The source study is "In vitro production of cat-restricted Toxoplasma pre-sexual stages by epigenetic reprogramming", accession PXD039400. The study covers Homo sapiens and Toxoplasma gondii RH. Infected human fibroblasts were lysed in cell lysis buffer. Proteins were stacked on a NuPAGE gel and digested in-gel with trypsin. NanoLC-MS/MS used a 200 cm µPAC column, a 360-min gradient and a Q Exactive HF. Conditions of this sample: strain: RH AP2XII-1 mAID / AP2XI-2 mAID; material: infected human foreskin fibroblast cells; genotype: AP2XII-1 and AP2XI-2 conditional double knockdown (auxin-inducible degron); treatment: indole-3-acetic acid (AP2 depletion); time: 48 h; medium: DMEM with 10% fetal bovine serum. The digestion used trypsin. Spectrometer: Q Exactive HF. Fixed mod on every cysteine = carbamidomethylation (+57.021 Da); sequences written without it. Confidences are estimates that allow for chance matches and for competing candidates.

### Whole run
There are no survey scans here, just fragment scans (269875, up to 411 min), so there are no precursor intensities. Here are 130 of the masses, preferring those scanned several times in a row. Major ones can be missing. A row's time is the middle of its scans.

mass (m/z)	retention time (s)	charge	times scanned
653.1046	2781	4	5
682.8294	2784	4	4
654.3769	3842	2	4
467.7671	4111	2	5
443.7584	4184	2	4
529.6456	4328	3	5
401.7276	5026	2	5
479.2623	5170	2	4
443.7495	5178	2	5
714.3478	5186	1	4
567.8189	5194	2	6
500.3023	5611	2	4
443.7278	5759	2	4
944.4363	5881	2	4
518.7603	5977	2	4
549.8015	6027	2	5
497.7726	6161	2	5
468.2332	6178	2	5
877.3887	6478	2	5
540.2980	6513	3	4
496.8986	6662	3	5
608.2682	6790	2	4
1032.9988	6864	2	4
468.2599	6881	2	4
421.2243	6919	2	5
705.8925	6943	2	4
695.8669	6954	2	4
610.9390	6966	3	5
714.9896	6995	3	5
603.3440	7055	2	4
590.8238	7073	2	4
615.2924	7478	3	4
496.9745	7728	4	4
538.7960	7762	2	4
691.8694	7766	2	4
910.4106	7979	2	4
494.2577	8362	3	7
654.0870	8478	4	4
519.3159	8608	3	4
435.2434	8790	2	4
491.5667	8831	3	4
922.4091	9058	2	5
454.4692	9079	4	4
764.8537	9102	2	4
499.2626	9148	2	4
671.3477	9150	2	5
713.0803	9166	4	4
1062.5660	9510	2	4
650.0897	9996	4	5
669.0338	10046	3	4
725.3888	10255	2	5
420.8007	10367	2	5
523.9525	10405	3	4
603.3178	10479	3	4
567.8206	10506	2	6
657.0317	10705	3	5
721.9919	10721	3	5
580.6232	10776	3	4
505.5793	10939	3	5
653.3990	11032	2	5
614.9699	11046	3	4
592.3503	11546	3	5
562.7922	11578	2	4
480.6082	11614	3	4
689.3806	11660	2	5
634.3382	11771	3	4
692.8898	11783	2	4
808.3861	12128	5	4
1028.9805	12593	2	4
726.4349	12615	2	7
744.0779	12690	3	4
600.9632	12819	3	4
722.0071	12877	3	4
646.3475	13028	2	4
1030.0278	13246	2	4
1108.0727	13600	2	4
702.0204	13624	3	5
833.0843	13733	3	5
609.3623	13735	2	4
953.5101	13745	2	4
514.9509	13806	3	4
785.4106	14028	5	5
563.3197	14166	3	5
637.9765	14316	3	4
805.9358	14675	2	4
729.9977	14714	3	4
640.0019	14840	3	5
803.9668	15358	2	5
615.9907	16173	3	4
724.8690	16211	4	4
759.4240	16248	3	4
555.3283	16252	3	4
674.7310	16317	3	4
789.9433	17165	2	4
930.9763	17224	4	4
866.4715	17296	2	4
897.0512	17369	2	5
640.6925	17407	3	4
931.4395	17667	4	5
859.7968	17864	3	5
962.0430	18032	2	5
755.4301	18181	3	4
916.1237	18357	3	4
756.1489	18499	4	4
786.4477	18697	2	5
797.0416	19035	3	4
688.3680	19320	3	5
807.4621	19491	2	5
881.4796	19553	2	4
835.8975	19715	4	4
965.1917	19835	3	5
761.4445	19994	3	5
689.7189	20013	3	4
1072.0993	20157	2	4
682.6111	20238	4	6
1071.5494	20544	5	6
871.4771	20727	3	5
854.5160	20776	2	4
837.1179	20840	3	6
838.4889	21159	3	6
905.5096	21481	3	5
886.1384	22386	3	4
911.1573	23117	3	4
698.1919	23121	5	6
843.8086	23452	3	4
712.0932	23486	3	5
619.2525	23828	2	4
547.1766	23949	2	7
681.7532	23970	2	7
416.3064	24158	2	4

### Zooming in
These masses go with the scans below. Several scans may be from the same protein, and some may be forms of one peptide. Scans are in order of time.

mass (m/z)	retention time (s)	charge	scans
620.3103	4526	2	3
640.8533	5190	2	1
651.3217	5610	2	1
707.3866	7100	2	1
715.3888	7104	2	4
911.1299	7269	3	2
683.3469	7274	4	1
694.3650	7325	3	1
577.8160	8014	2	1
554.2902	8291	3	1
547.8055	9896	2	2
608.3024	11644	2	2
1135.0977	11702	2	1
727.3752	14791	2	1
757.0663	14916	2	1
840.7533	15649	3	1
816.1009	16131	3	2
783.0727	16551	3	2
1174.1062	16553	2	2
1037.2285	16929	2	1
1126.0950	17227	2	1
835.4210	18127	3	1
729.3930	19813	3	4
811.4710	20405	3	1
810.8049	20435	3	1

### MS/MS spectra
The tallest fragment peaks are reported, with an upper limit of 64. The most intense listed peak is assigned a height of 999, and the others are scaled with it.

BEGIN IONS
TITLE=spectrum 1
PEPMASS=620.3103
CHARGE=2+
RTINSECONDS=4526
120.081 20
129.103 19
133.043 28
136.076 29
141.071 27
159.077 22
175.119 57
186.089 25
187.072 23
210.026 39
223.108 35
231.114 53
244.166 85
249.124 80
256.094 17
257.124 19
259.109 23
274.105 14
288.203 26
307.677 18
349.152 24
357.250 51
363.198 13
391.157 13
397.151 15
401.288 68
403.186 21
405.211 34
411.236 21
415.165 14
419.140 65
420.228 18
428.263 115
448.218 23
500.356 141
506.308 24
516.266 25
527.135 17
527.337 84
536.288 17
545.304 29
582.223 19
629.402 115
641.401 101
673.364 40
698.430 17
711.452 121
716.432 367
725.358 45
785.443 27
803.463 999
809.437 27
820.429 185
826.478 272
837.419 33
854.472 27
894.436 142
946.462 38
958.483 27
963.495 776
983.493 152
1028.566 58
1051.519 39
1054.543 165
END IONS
Peaks accounted for: 120.08: imm. F, 133.04: imm. C(cam), 175.12: y1, 249.12: a2, 259.11: b2-H2O, 288.20: y2, 401.29: y3, 403.19: internal-SSEV, 419.14: b3-H2O, 500.36: y4, 629.40: y5, 716.43: y6, 803.46: y7, 946.46: y8-NH3, 963.50: y8
What it could be: {"EFCSSEVIIR": "high"}
Source protein: Nucleoside-triphosphatase 1 (NTP3, Q27893, Toxoplasma gondii) (or a close relative)
Probable second peptide in the scan: ANAYFQQLER, 2+, precursor 620.31. Ions: 186.09: b2, 257.12: b3, 545.30: y4, 673.36: y5, 820.43: y6, 983.49: y7

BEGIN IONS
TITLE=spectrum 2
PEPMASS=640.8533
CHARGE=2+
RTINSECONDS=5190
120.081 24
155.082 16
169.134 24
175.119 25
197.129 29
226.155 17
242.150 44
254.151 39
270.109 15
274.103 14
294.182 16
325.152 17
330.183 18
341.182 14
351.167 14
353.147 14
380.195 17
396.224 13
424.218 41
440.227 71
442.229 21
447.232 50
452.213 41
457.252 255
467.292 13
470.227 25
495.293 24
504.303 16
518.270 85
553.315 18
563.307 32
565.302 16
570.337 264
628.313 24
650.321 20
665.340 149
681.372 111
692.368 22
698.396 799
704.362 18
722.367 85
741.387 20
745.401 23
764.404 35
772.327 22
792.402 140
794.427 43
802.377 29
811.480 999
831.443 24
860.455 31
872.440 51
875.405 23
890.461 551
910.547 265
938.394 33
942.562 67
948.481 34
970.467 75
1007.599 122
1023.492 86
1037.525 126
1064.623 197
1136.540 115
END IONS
Peaks accounted for: 155.08: internal-GP, 169.13: internal-PV-CO, 175.12: y1, 197.13: internal-PV, 242.15: internal-IQ, 254.15: internal-GPV, 270.11: internal-DGP, 274.10: b3, 353.15: b4-H2O, 396.22: internal-LPNA, 440.23: y4-NH3, 442.23: a5, 452.21: b5-H2O, 457.25: y4, 470.23: b5, 504.30: y9++, 553.32: y5-NH3, 565.30: b6-H2O, 570.34: y5, 681.37: y6-NH3, 698.40: y6, 811.48: y7, 910.55: y8, 1007.60: y9, 1064.62: y10
What it could be: {"TDGPVIQLPNAR": "high"}
Source protein: Nucleoside-triphosphatase 1 (NTP3, Q27893, Toxoplasma gondii) (or a close relative)

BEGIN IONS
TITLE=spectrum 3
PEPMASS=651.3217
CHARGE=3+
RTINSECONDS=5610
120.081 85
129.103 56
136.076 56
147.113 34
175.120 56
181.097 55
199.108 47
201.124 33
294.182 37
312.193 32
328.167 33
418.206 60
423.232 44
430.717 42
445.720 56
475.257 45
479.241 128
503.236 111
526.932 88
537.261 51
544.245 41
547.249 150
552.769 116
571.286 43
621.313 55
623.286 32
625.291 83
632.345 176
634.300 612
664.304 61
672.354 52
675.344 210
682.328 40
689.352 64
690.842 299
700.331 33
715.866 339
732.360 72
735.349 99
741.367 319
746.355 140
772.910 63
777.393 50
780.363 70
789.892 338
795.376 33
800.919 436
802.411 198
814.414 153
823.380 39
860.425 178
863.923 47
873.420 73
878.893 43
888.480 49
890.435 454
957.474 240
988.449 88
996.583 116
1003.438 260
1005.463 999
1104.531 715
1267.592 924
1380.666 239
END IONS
Peaks accounted for: 120.08: imm. F, 136.08: imm. Y, 175.12: y1, 199.11: a2, 294.18: internal-PTI-H2O, 312.19: internal-PTI, 418.21: y3, 445.72: y7++, 475.26: internal-PTIY, 503.24: y8++, 526.93: y13+++, 547.25: y4, 552.77: y9++, 625.29: y10-H2O++, 634.30: y10++, 675.34: y5, 682.33: y11-NH3++, 689.35: internal-PTIYVD, 690.84: y11++, 732.36: y12-H2O++, 741.37: y12++, 789.89: y13++, 890.44: y7, 1005.46: y8, 1104.53: y9, 1267.59: y10
What it could be: {"EPFPTIYVDSQKENER": "high"}
Source protein: Asparagine--tRNA ligase, cytoplasmic (NARS1, O43776, Homo sapiens)

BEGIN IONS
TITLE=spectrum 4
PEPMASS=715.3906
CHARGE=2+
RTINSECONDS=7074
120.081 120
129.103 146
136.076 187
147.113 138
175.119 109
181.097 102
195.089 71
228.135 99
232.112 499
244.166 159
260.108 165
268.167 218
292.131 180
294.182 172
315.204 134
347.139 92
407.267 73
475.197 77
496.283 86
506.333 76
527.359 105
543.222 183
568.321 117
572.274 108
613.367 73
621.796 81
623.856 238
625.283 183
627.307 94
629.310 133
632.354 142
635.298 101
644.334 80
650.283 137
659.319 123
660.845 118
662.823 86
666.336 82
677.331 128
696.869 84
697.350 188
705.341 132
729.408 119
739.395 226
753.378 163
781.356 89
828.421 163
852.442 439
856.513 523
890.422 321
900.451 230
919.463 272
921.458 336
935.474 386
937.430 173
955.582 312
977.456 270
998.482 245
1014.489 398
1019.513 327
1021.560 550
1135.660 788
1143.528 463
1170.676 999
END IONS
Peaks accounted for: 129.10: y1-H2O, 147.11: y1, 232.11: a2, 244.17: y2, 260.11: b2, 268.17: internal-VAP, 315.20: y3, 347.14: b3, 475.20: b4, 527.36: y5, 856.51: y8, 955.58: y9, 1170.68: y11
What it could be: {"CVSQVESILVAPK": "high"}
Source protein: Nucleoside-triphosphatase 1 (NTP3, Q27893, Toxoplasma gondii) (or a close relative)

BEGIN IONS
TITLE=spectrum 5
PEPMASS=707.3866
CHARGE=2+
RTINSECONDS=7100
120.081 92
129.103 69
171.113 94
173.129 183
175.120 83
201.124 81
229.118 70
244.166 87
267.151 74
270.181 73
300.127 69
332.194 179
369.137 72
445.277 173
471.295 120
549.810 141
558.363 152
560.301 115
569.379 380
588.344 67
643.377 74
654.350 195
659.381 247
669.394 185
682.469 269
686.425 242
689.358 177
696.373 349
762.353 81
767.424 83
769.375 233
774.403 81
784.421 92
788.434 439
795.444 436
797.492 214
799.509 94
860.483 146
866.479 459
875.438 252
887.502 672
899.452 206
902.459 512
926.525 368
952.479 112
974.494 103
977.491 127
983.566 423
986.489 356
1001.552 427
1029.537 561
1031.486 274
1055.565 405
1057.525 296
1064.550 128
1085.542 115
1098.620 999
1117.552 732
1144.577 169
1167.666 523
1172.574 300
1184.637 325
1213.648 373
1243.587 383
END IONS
Peaks accounted for: 129.10: y1-H2O, 173.13: a2, 201.12: b2, 332.19: y4, 445.28: y5, 549.81: y11++, 558.36: y6, 654.35: internal-PDSIQL, 669.39: y7-NH3, 686.43: y7, 799.51: y8, 952.48: b9-NH3, 983.57: y10-H2O, 1098.62: y11, 1213.65: y12
What it could be: {"SIDPDSIQLIGAGK": "high"}
Source protein: Nucleoside-triphosphatase 1 (NTP3, Q27893, Toxoplasma gondii)

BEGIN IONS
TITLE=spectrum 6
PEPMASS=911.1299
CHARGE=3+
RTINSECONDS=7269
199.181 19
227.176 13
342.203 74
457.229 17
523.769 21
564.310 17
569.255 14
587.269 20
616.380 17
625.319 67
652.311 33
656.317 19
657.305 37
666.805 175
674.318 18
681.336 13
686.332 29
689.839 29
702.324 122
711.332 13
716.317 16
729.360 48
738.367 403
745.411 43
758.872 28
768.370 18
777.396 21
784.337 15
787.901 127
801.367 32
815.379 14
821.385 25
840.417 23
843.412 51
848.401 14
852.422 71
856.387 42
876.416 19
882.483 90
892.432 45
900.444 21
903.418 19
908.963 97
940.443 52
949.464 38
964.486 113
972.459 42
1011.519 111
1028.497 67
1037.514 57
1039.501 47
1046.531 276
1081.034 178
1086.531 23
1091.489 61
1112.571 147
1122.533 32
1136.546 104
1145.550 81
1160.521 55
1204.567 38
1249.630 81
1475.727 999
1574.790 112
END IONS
Peaks accounted for: 199.18: a2, 227.18: b2, 342.20: b3, 457.23: internal-LDVE, 616.38: y6, 625.32: y11++, 689.84: y12++, 729.36: y13-H2O++, 738.37: y13++, 787.90: y14++, 843.41: y15-H2O++, 852.42: y15++, 882.48: y8, 900.44: y16-NH3++, 908.96: y16++, 964.49: y17-NH3++, 1011.52: y9, 1037.51: y18++, 1081.03: y19++, 1112.57: y10, 1136.55: y20-H2O++, 1145.55: y20++, 1249.63: y11, 1475.73: y13, 1574.79: y14
What it could be: {"LLDVESEQLEVPEHTEHEATAVVR picked at isotope +1": "high"}
Source protein: DNA sliding clamp PCNA (BN1205_011200, B9PV46, Toxoplasma gondii)

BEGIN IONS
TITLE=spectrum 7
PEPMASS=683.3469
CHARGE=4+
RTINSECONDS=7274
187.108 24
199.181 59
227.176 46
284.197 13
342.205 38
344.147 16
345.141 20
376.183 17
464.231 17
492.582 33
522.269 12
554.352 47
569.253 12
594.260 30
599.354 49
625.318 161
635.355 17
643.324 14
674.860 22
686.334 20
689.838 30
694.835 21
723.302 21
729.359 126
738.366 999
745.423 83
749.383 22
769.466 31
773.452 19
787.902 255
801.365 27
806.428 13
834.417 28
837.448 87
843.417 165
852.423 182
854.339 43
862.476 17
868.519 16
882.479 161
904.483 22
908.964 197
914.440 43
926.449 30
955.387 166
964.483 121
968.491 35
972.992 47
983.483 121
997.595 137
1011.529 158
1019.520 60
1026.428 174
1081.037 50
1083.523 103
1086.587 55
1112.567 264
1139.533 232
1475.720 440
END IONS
Peaks accounted for: 199.18: a2, 227.18: b2, 342.21: b3, 344.15: internal-DVE, 345.14: internal-SEQ, 492.58: y13+++, 599.35: y6-NH3, 625.32: y11++, 689.84: y12++, 738.37: y13++, 745.42: y7, 787.90: y14++, 843.42: y15-H2O++, 852.42: y15++, 882.48: y8, 908.96: y16++, 914.44: b8, 964.48: y17-NH3++, 972.99: y17++, 1011.53: y9, 1081.04: y19++, 1112.57: y10, 1139.53: b10-NH3, 1475.72: y13
What it could be: {"LLDVESEQLEVPEHTEHEATAVVR": "high"}
Source protein: DNA sliding clamp PCNA (BN1205_011200, B9PV46, Toxoplasma gondii)

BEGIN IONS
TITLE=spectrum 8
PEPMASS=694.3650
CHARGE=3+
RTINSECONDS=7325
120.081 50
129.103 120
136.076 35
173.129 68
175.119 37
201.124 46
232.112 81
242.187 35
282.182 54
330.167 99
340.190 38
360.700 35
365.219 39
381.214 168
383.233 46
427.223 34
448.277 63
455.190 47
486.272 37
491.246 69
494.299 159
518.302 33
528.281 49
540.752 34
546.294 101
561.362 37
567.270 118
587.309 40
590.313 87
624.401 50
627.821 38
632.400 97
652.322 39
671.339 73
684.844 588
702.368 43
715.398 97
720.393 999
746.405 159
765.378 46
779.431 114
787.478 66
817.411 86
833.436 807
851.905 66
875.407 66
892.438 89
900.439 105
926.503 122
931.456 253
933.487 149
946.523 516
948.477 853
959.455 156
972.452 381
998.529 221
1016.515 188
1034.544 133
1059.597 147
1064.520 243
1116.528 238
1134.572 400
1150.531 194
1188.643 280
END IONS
Peaks accounted for: 120.08: imm. F, 129.10: y1-H2O, 136.08: imm. Y, 242.19: b2, 282.18: internal-PLA, 330.17: internal-EIS, 340.19: internal-PEI, 360.70: y6++, 381.21: y3, 427.22: internal-PEIS, 455.19: internal-NNPE, 494.30: y4, 546.29: internal-PLATY, 624.40: b6, 720.39: y6, 787.48: b7, 817.41: y7-NH3, 931.46: y8-NH3, 948.48: y8, 1016.52: b9-H2O, 1034.54: b9, 1134.57: y10
What it could be: {"LKPLATYCSVNNPEISFK": "high"}
Source protein: Nucleoside-triphosphatase 1 (NTP3, Q27893, Toxoplasma gondii) (or a close relative)

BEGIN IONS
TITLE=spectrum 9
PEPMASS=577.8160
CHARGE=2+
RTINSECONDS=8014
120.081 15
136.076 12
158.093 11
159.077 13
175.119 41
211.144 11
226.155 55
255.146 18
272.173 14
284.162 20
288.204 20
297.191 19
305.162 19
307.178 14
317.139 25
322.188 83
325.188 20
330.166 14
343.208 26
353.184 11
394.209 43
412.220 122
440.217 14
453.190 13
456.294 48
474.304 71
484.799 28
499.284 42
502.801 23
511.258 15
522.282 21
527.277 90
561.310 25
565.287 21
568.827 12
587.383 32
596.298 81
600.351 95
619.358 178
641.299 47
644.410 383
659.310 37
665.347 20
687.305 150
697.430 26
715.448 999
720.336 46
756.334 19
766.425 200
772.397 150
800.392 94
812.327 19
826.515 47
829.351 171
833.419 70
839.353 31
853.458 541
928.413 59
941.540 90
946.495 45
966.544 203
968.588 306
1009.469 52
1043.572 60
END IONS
Peaks accounted for: 120.08: imm. F, 136.08: imm. Y, 158.09: y1-NH3, 175.12: y1, 255.15: y2-NH3, 272.17: y2, 284.16: b3-H2O, 343.21: y3, 456.29: y4, 511.26: internal-LSFY, 619.36: y5, 766.43: y6, 853.46: y7, 966.54: y8
What it could be: {"STLSFYLAPR": "high"}
Source protein: DNA sliding clamp PCNA (BN1205_011200, B9PV46, Toxoplasma gondii)
Probable second peptide in the scan: RCPLCLVDNYDFR, 3+, precursor 576.61. Ions: 317.14: b2, 322.19: y2, 527.28: b4, 687.31: b5, 800.39: b6, 829.35: y6, 928.41: y7

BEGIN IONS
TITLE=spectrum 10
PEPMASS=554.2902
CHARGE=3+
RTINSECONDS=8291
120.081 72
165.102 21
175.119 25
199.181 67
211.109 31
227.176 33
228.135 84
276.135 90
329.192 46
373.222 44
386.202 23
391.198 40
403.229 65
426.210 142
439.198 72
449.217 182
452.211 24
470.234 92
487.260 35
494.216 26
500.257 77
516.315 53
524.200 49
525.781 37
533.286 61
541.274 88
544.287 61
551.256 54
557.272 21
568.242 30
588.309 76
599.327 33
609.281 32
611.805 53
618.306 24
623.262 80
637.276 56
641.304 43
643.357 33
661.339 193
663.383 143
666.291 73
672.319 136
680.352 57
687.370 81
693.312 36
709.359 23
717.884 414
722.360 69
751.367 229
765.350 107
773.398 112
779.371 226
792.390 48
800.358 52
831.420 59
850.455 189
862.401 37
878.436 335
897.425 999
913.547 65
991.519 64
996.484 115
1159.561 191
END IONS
Peaks accounted for: 120.08: imm. F, 199.18: a2, 227.18: b2, 386.20: y4-H2O, 391.20: internal-QYV, 439.20: internal-FQY, 449.22: y8++, 494.22: internal-PQMH, 541.27: y5, 623.26: internal-PQMHE, 672.32: y6, 722.36: b12++, 897.43: y8, 1159.56: y10
What it could be: {"LLFQYVPQMHEGAK": "high"}
Source protein: Nucleoside-triphosphatase 1 (NTP3, Q27893, Toxoplasma gondii) (or a close relative)
Probable second peptide in the scan: LGEHNIDVLEGNEQFINAAK, 4+, precursor 553.53. Ions: 403.23: y4, 516.32: y5, 551.26: b5, 663.38: y6, 779.37: b7, 878.44: b8, 991.52: b9

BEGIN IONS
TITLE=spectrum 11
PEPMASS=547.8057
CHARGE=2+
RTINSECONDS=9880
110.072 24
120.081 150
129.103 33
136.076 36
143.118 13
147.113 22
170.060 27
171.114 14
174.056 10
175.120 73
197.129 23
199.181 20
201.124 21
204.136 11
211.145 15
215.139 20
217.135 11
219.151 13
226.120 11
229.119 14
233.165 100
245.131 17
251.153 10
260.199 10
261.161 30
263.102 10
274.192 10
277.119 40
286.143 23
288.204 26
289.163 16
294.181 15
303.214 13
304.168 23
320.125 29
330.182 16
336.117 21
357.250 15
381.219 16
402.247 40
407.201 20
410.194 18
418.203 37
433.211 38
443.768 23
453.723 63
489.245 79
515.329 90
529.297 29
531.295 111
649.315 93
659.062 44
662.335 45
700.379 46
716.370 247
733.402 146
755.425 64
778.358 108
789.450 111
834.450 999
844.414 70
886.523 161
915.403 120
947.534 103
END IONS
Peaks accounted for: 120.08: imm. F, 175.12: y1, 197.13: internal-LT-H2O, 215.14: internal-LT, 233.17: a2, 261.16: b2, 289.16: y2, 320.13: internal-TW(diox), 402.25: y3, 433.21: internal-LTW(diox), 515.33: y4, 716.37: y5-NH3, 733.40: y5, 834.45: y6, 947.53: y7
What it could be: {"FLTW(diox)ILNR": "fairly high"}
Source protein: Asparagine--tRNA ligase, cytoplasmic (NARS1, O43776, Homo sapiens)

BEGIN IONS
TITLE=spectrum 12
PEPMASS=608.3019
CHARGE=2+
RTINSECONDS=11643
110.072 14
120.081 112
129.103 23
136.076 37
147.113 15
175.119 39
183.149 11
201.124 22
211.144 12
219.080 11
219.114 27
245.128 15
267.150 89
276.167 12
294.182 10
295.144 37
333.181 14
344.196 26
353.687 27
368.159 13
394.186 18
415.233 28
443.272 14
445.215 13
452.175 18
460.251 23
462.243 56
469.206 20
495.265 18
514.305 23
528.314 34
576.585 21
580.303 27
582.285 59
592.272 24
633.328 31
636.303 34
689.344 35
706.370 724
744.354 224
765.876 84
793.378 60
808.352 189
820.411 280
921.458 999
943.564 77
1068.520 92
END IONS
Peaks accounted for: 120.08: imm. F, 175.12: y1, 245.13: internal-PF, 267.15: a2, 276.17: y2, 295.14: b2, 353.69: y5++, 445.22: y3-NH3, 462.24: y3, 689.34: y5-NH3, 706.37: y5, 820.41: y6, 921.46: y7, 1068.52: y8
What it could be: {"FFTNPFWTR": "high"}
Source protein: Nucleoside-triphosphatase 1 (NTP3, Q27893, Toxoplasma gondii) (or a close relative)

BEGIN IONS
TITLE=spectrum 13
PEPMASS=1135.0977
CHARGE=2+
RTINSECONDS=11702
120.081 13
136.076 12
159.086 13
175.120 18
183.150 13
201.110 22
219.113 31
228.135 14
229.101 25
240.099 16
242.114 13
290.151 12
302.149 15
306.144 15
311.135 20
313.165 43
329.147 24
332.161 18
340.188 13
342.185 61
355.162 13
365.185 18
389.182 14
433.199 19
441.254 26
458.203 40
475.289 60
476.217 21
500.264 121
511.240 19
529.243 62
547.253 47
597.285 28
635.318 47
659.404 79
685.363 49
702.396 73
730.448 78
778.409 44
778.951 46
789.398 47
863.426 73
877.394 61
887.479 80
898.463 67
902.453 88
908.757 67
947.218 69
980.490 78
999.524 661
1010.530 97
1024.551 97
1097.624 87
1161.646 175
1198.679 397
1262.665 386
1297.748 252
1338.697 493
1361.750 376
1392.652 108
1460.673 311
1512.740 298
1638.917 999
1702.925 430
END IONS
Peaks accounted for: 120.08: imm. F, 219.11: b2, 306.14: b3, 342.19: internal-PMI, 441.25: internal-PMIV, 475.29: y4, 476.22: b5-H2O, 547.25: b6-H2O, 659.40: y6, 730.45: y7, 887.48: y18++, 1161.65: y12, 1198.68: y13-CH4SO, 1262.67: y13, 1297.75: y14-CH4SO, 1361.75: y14, 1638.92: y17-CH4SO, 1702.93: y17
What it could be: {"FASSTAPMIVTGGGM(ox)LAAINTLK picked at isotope +2": "fairly high"}
Source protein: Nucleoside-triphosphatase 1 (NTP3, Q27893, Toxoplasma gondii) (or a close relative)

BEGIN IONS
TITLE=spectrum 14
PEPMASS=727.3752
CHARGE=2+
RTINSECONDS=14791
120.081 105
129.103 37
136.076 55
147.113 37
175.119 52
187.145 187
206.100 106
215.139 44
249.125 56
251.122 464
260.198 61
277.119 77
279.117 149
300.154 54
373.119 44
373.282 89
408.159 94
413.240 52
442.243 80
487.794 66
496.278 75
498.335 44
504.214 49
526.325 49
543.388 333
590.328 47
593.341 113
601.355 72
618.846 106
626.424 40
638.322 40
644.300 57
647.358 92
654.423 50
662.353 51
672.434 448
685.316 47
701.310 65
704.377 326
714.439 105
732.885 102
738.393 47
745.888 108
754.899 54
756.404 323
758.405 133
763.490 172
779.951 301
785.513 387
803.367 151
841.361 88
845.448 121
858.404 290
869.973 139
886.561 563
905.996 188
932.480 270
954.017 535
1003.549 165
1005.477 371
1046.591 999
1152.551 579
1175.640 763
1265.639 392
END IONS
Peaks accounted for: 120.08: imm. F, 129.10: y1-H2O, 147.11: y1, 251.12: a2, 260.20: y2, 279.12: b2, 300.15: internal-IEG, 373.28: y3, 408.16: b3, 413.24: internal-IEGL, 504.21: internal-ECTI, 543.39: y5, 654.42: y6-H2O, 672.43: y6, 785.51: y7, 886.56: y8, 1046.59: y9, 1175.64: y10
What it could be: {"MFECTIEGLLLK": "high"}
Source protein: DNA sliding clamp PCNA (BN1205_011200, B9PV46, Toxoplasma gondii)
Probable second peptide in the scan: TITGSETNLLFFWETHGTK, 3+, precursor 728.03. Ions: 215.14: b2, 442.24: y4, 1005.48: y8, 1152.55: y9, 1265.64: y10

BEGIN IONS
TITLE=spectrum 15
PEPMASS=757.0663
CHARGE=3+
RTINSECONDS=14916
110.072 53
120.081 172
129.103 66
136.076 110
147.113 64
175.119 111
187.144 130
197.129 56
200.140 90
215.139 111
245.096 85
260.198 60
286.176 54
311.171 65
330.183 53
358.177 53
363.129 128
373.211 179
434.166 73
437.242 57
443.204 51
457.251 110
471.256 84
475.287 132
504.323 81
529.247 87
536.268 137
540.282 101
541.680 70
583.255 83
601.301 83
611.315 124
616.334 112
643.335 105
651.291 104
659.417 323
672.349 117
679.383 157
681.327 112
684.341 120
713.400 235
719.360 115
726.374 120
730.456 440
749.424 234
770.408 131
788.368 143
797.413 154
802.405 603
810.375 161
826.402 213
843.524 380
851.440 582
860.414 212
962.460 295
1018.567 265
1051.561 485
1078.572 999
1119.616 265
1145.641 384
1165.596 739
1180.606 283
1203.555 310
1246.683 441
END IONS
Peaks accounted for: 120.08: imm. F, 129.10: y1-H2O, 147.11: y1, 260.20: y2, 286.18: y5-NH3++, 457.25: internal-PM(ox)IV, 475.29: y4, 659.42: y6, 730.46: y7, 843.52: y8, 1051.56: y22-H2O++, 1145.64: y12, 1246.68: y13
What it could be: {"FASSTAPM(ox)IVTGGGMLAAINTLK picked at isotope +2": "fairly high"}
Source protein: Nucleoside-triphosphatase 1 (NTP3, Q27893, Toxoplasma gondii) (or a close relative)

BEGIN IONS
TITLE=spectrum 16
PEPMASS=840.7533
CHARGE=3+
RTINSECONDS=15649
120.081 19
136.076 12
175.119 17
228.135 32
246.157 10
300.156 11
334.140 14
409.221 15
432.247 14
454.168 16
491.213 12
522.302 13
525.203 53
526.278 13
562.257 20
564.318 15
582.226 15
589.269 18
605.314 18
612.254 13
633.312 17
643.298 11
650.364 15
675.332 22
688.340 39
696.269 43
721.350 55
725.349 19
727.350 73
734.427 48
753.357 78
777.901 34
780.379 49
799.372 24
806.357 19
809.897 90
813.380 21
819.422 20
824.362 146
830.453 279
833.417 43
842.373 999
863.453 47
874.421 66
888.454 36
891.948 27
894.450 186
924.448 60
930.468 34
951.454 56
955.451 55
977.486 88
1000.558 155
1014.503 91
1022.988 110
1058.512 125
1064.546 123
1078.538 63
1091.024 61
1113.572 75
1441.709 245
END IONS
Peaks accounted for: 120.08: imm. F, 175.12: y1, 228.14: b3, 409.22: y3, 522.30: y4, 650.36: y5, 753.36: y13++, 777.90: y14-CH4SO++, 780.38: y6-NH3, 809.90: y14++, 819.42: p-CH4SO+++, 830.45: y7-CH4SO, 874.42: y15++, 894.45: y7, 1000.56: y9-CH4SO, 1091.02: b21-H2O++, 1441.71: y13-CH4SO
What it could be: {"GAVLADFVEIGCSHGLPM(ox)QISFR": "fairly high"}
Source protein: DNA sliding clamp PCNA (BN1205_011200, B9PV46, Toxoplasma gondii)

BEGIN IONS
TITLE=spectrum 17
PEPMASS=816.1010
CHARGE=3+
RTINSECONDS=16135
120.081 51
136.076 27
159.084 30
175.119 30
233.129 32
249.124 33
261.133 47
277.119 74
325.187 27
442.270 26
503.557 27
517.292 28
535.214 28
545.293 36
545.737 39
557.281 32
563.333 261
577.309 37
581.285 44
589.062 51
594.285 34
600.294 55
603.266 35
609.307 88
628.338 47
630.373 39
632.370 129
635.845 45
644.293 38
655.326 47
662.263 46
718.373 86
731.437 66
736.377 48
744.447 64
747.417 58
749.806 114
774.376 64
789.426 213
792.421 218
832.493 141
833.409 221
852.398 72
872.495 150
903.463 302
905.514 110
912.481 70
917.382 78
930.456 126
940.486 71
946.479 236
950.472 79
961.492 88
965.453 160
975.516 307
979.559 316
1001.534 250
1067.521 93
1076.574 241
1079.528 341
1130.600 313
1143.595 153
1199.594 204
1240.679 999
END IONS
Peaks accounted for: 600.29: b10-H2O++, 609.31: b10++, 630.37: b5, 718.37: y6, 833.41: y7, 872.50: b7, 946.48: y8, 1001.53: b8, 1130.60: y10, 1199.59: b10-H2O
What it could be: {"KLM(ox)QLLEEDTVAILDSQLNEK": "fairly high"}
Source protein: Nucleoside-triphosphatase 1 (NTP3, Q27893, Toxoplasma gondii)
Probable second peptide in the scan: FEIPYFTVSGITVR, 2+, precursor 814.94. Ions: 175.12: y1, 277.12: b2, 632.37: y6, 731.44: y7, 832.49: y8, 979.56: y9

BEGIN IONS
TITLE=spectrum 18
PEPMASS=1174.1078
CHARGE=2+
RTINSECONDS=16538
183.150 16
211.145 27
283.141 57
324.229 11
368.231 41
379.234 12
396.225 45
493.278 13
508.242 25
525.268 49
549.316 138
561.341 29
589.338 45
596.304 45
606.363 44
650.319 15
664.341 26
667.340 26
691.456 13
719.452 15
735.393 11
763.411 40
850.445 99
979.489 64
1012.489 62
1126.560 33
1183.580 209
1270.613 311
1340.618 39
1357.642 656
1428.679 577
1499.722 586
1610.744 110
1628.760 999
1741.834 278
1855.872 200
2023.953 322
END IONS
Peaks accounted for: 183.15: a2, 211.15: b2, 283.14: internal-PAN, 324.23: b3, 379.23: internal-PLPA, 396.23: internal-LPAN, 493.28: internal-PLPAN, 525.27: internal-PANIE, 549.32: y4, 589.34: b6-NH3, 596.30: internal-PANIEA, 606.36: b6, 664.34: y5, 691.46: a7, 719.45: b7, 763.41: y6, 850.45: y7, 979.49: y8, 1012.49: y19++, 1126.56: y9, 1183.58: y10, 1270.61: y11, 1340.62: y12-NH3, 1357.64: y12, 1428.68: y13, 1499.72: y14, 1610.74: y15-H2O, 1628.76: y15, 1741.83: y16, 1855.87: y17
What it could be: {"LPLPANIEAASSGFESVDQVFR": "high"}
Source protein: Nucleoside-triphosphatase 1 (NTP3, Q27893, Toxoplasma gondii) (or a close relative)

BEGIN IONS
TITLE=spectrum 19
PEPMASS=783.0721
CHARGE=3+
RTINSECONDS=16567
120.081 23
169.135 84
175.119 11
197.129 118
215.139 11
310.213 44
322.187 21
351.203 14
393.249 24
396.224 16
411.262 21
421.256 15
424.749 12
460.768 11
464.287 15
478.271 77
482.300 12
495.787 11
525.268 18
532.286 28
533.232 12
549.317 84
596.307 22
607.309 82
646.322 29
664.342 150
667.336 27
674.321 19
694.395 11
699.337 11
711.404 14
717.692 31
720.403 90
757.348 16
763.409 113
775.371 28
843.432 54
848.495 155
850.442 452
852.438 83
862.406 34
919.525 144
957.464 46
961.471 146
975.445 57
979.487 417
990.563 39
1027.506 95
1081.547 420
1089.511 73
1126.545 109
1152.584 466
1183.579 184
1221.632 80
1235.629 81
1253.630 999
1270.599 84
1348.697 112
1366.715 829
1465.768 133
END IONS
The same neutral mass as scan 18, at another charge and at about the same time. The peaks in common include scan 18's y4, y5, y6, y7, y8, y9, y10 and y11.
Peaks accounted for: 120.08: imm. F, 175.12: y1, 322.19: y2, 396.22: internal-LPAN, 421.26: y3, 525.27: internal-PANIE, 532.29: y4-NH3, 549.32: y4, 596.31: internal-PANIEA, 646.32: y5-H2O, 664.34: y5, 763.41: y6, 848.50: b8, 850.44: y7, 862.41: y16-H2O++, 919.53: b9, 961.47: y8-H2O, 979.49: y8, 990.56: b10, 1126.55: y9, 1183.58: y10, 1221.63: b13, 1270.60: y11
What it could be: {"LPLPANIEAASSGFESVDQVFR": "high"}
Source protein: Nucleoside-triphosphatase 1 (NTP3, Q27893, Toxoplasma gondii) (or a close relative)

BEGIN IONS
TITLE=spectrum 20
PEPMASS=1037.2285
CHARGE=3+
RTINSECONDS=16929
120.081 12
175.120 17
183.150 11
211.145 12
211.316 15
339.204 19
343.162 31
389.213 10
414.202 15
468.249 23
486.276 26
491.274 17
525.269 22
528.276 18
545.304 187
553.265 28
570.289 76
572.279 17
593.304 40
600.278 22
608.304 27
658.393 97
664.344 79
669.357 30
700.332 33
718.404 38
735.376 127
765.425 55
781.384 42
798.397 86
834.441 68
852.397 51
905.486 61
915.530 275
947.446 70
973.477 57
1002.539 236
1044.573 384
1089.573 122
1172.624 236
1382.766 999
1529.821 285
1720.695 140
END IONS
Peaks accounted for: 120.08: imm. F, 175.12: y1, 183.15: internal-PL-CO, 211.15: internal-PL, 339.20: internal-PLQ, 343.16: b3, 414.20: b4, 468.25: internal-PLQE, 486.28: internal-FPLQ, 525.27: internal-PLQEG, 528.28: y5-NH3, 545.30: y5, 553.27: b6-NH3, 570.29: b6, 658.39: y6, 669.36: b7, 765.43: y14++, 781.38: b8-NH3, 798.40: b8, 915.53: y9, 1044.57: y10, 1172.62: y11, 1382.77: y13, 1529.82: y14
What it could be: {"NDLAGVVEVGGASAQIVFPLQEGTVLPSSVR": "fairly high"}
Source protein: Nucleoside-triphosphatase 1 (NTP3, Q27893, Toxoplasma gondii) (or a close relative)

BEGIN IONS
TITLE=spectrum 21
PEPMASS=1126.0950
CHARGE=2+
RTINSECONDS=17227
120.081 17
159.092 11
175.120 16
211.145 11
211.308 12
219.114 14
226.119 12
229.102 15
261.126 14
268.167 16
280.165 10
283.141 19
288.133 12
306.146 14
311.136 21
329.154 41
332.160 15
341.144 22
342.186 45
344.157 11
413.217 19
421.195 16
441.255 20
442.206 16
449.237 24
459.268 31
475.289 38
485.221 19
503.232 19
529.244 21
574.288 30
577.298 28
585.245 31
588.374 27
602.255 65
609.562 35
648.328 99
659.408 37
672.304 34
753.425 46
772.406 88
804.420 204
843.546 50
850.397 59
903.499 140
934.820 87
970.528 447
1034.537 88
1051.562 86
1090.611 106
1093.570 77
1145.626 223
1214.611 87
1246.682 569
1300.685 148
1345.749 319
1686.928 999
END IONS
Peaks accounted for: 120.08: imm. F, 219.11: b2, 229.10: internal-PM, 288.13: b3-H2O, 306.15: b3, 342.19: internal-PMI, 441.26: internal-PMIV, 475.29: y4, 588.37: y5, 659.41: y6, 843.55: y8, 1145.63: y12, 1246.68: y13, 1345.75: y14, 1686.93: y17
What it could be: {"FASSTAPMIVTGGGMLAAINTLK": "fairly high"}
Source protein: Nucleoside-triphosphatase 1 (NTP3, Q27893, Toxoplasma gondii) (or a close relative)

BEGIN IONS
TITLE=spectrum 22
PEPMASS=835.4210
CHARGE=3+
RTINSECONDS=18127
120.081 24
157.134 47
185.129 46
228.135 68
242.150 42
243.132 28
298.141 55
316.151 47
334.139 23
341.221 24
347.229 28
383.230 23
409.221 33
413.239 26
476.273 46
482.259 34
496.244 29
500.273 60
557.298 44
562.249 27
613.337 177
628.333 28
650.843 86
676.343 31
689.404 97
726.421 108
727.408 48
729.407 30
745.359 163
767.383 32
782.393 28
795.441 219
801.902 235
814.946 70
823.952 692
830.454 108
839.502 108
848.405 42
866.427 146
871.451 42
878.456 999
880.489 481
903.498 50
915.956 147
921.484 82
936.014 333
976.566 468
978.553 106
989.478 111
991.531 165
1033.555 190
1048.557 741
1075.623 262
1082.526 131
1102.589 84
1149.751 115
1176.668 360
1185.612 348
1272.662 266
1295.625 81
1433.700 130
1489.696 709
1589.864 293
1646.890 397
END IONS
Relative to scan 16, this peptide measures about 16.00 Da lighter. The peaks in common include that scan's b3 and y3. Shifted by that mass, divided by the ion's charge: that scan's y7 to 878.46, y13++ to 745.36, y14++ to 801.90, y15++ to 866.43.
Peaks accounted for: 120.08: imm. F, 157.13: internal-LA-CO, 185.13: internal-LA, 228.14: b3, 242.15: internal-QI, 243.13: internal-EI, 334.14: internal-ADF, 341.22: b4, 409.22: y3, 745.36: y13++, 801.90: y14++, 866.43: y15++, 878.46: y7, 915.96: y16++, 989.48: y17++, 991.53: y8, 1048.56: y9, 1082.53: y19++, 1185.61: y10, 1272.66: y11, 1489.70: y13
What it could be: {"GAVLADFVEIGCSHGLPMQISFR": "high"}
Source protein: DNA sliding clamp PCNA (BN1205_011200, B9PV46, Toxoplasma gondii)

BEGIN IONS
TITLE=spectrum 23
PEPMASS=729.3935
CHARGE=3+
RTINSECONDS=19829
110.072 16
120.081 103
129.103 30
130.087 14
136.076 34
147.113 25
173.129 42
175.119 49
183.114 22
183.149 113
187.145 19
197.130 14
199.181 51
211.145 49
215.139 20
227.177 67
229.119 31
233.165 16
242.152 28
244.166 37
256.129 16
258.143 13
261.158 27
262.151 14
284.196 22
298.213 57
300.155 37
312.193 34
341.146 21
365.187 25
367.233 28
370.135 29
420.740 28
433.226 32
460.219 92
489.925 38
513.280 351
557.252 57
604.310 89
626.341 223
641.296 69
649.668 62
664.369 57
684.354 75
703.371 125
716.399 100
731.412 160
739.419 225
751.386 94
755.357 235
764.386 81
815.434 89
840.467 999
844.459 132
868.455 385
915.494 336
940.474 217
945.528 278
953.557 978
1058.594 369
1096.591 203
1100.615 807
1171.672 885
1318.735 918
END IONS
Peaks accounted for: 110.07: imm. H, 120.08: imm. F, 175.12: y1, 183.15: a2, 187.15: internal-IT-CO, 197.13: internal-IT-H2O, 211.15: b2, 215.14: internal-IT, 262.15: y2, 284.20: a3, 300.16: internal-EGL, 312.19: b3, 420.74: y7++, 626.34: y5, 716.40: y12++, 739.42: y6, 755.36: b8, 840.47: y7, 868.46: b9, 953.56: y8, 1100.62: y9, 1171.67: y10, 1318.74: y11
What it could be: {"PITGAEEGLFAFITLNHLSR": "high"}
Source protein: Nucleoside-triphosphatase 1 (NTP3, Q27893, Toxoplasma gondii) (or a close relative)

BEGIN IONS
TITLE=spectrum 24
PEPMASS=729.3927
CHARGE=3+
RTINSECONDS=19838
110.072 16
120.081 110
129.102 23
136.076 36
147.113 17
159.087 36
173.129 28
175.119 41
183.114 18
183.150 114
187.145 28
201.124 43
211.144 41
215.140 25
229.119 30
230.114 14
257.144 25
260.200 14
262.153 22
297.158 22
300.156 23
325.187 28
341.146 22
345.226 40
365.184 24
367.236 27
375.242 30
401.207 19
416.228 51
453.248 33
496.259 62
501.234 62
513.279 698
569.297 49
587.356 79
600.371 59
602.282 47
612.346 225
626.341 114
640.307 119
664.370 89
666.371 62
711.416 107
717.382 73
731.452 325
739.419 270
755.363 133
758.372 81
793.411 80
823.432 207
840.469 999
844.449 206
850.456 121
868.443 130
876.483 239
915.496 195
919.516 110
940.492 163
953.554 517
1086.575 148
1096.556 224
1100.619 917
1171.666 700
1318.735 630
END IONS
Same precursor as scan 23 and at about the same time. The peaks in common include scan 23's y2, y5, y6, y7, y8, y9, y10 and y11.
Peaks accounted for: 110.07: imm. H, 120.08: imm. F, 173.13: internal-LS-CO, 175.12: y1, 183.11: internal-LS-H2O, 183.15: a2, 187.15: internal-IT-CO, 201.12: internal-LS, 211.14: b2, 215.14: internal-IT, 230.11: internal-TGA, 262.15: y2, 300.16: internal-EGL, 375.24: y3, 569.30: b6, 626.34: y5, 739.42: y6, 755.36: b8, 823.43: y7-NH3, 840.47: y7, 868.44: b9, 953.55: y8, 1100.62: y9, 1171.67: y10, 1318.74: y11
What it could be: {"PITGAEEGLFAFITLNHLSR": "high"}
Source protein: Nucleoside-triphosphatase 1 (NTP3, Q27893, Toxoplasma gondii) (or a close relative)

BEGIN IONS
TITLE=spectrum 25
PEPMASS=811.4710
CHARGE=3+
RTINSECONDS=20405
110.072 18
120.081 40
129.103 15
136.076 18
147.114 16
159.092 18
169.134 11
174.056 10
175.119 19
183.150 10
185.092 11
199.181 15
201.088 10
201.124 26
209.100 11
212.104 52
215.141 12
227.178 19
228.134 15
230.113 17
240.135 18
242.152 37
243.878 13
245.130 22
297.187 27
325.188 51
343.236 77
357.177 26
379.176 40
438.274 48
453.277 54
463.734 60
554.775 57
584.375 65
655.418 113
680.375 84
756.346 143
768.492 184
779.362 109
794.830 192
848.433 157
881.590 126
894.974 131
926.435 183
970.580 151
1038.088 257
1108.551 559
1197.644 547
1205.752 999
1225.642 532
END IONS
Peaks accounted for: 129.10: y1-H2O, 147.11: y1, 199.18: internal-LL-CO, 201.12: internal-LS, 212.10: internal-PN, 227.18: internal-LL, 228.13: internal-VQ, 242.15: internal-QL, 325.19: internal-PVQ, 343.24: y3, 438.27: internal-PVQL, 463.73: b8++, 554.78: b10-H2O++, 584.38: y5, 655.42: y6, 756.35: b6, 768.49: y7, 881.59: y8, 926.44: b8, 1108.55: b10-H2O, 1197.64: a11, 1205.75: y11, 1225.64: b11
What it could be: {"CDRPVQLGLSVPNLLLALQPVK picked at isotope +2": "fairly high"}
Source protein: DNA sliding clamp PCNA (BN1205_011200, B9PV46, Toxoplasma gondii)

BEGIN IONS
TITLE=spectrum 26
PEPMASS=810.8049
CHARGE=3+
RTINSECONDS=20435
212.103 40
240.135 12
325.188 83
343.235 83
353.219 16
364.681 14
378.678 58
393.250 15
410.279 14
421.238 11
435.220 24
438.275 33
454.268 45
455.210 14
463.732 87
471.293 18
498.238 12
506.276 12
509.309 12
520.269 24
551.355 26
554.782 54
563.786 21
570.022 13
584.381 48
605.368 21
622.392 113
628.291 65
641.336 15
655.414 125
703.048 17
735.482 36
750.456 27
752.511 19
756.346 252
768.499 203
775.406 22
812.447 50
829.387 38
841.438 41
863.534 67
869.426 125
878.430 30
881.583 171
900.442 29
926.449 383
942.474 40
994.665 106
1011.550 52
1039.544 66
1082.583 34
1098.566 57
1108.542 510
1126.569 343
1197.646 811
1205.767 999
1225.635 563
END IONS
Peaks accounted for: 212.10: internal-PN, 325.19: internal-PVQ, 343.24: y3, 378.68: b6++, 435.22: b7++, 454.27: y4-NH3, 455.21: b8-NH3++, 463.73: b8++, 471.29: y4, 520.27: b9++, 551.36: internal-PNLLL, 554.78: b10-H2O++, 563.79: b10++, 584.38: y5, 622.39: internal-PNLLLA, 628.29: b5, 655.41: y6, 756.35: b6, 768.50: y7, 775.41: b14++, 841.44: a7, 869.43: b7, 881.58: y8, 926.45: b8, 994.67: y9, 1039.54: b9, 1098.57: a10, 1108.54: b10-H2O, 1126.57: b10, 1197.65: a11, 1205.77: y11, 1225.64: b11
What it could be: {"CDRPVQLGLSVPNLLLALQPVK": "high"}
Source protein: DNA sliding clamp PCNA (BN1205_011200, B9PV46, Toxoplasma gondii)

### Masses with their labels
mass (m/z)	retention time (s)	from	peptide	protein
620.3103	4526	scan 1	EFCSSEVIIR	NTP3 (or a close relative)
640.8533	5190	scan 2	TDGPVIQLPNAR	NTP3 (or a close relative)
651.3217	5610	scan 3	EPFPTIYVDSQKENER	NARS1
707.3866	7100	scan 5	SIDPDSIQLIGAGK	NTP3
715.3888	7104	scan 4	CVSQVESILVAPK	NTP3 (or a close relative)
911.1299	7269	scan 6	LLDVESEQLEVPEHTEHEATAVVR picked at isotope +1	DNA sliding clamp PCNA (B9PV46)
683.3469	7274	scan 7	LLDVESEQLEVPEHTEHEATAVVR	DNA sliding clamp PCNA (B9PV46)
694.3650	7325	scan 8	LKPLATYCSVNNPEISFK	NTP3 (or a close relative)
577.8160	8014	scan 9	STLSFYLAPR	DNA sliding clamp PCNA (B9PV46)
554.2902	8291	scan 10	LLFQYVPQMHEGAK	NTP3 (or a close relative)
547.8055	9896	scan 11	FLTW(diox)ILNR	NARS1
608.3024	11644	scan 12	FFTNPFWTR	NTP3 (or a close relative)
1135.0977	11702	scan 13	FASSTAPMIVTGGGM(ox)LAAINTLK picked at isotope +2	NTP3 (or a close relative)
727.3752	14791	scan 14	MFECTIEGLLLK	DNA sliding clamp PCNA (B9PV46)
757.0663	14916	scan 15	FASSTAPM(ox)IVTGGGMLAAINTLK picked at isotope +2	NTP3 (or a close relative)
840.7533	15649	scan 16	GAVLADFVEIGCSHGLPM(ox)QISFR	DNA sliding clamp PCNA (B9PV46)
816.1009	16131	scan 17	KLM(ox)QLLEEDTVAILDSQLNEK	NTP3
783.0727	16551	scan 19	LPLPANIEAASSGFESVDQVFR	NTP3 (or a close relative)
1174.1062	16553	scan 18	LPLPANIEAASSGFESVDQVFR	NTP3 (or a close relative)
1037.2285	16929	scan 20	NDLAGVVEVGGASAQIVFPLQEGTVLPSSVR	NTP3 (or a close relative)
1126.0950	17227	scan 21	FASSTAPMIVTGGGMLAAINTLK	NTP3 (or a close relative)
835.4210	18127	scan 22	GAVLADFVEIGCSHGLPMQISFR	DNA sliding clamp PCNA (B9PV46)
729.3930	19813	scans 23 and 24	PITGAEEGLFAFITLNHLSR	NTP3 (or a close relative)
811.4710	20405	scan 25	CDRPVQLGLSVPNLLLALQPVK picked at isotope +2	DNA sliding clamp PCNA (B9PV46)
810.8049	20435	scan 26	CDRPVQLGLSVPNLLLALQPVK	DNA sliding clamp PCNA (B9PV46)

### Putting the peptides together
- Scans 1, 2, 4, 5, 8, 10, 12, 13, 15, 17, 18, 19, 20, 21, 23 and 24: 12 peptides of Nucleoside-triphosphatase 1 (NTP3, Q27893, Toxoplasma gondii). These scans cover residues 94-107, 137-171, 221-249, 270-300, 389-406, 445-502 and 524-545 of its 628 residues. 10 of the peptides could also come from a close relative.
- Scans 3 and 11: 2 peptides of Asparagine--tRNA ligase, cytoplasmic (NARS1, O43776, Homo sapiens). These scans cover residues 39-54 and 523-530 of its 548 residues.
- Scans 6, 7, 9, 14, 16, 22, 25 and 26: 5 peptides of DNA sliding clamp PCNA (BN1205_011200, B9PV46, Toxoplasma gondii). These scans cover residues 1-12, 61-82, 125-148, 216-238 and 272-281 of its 287 residues.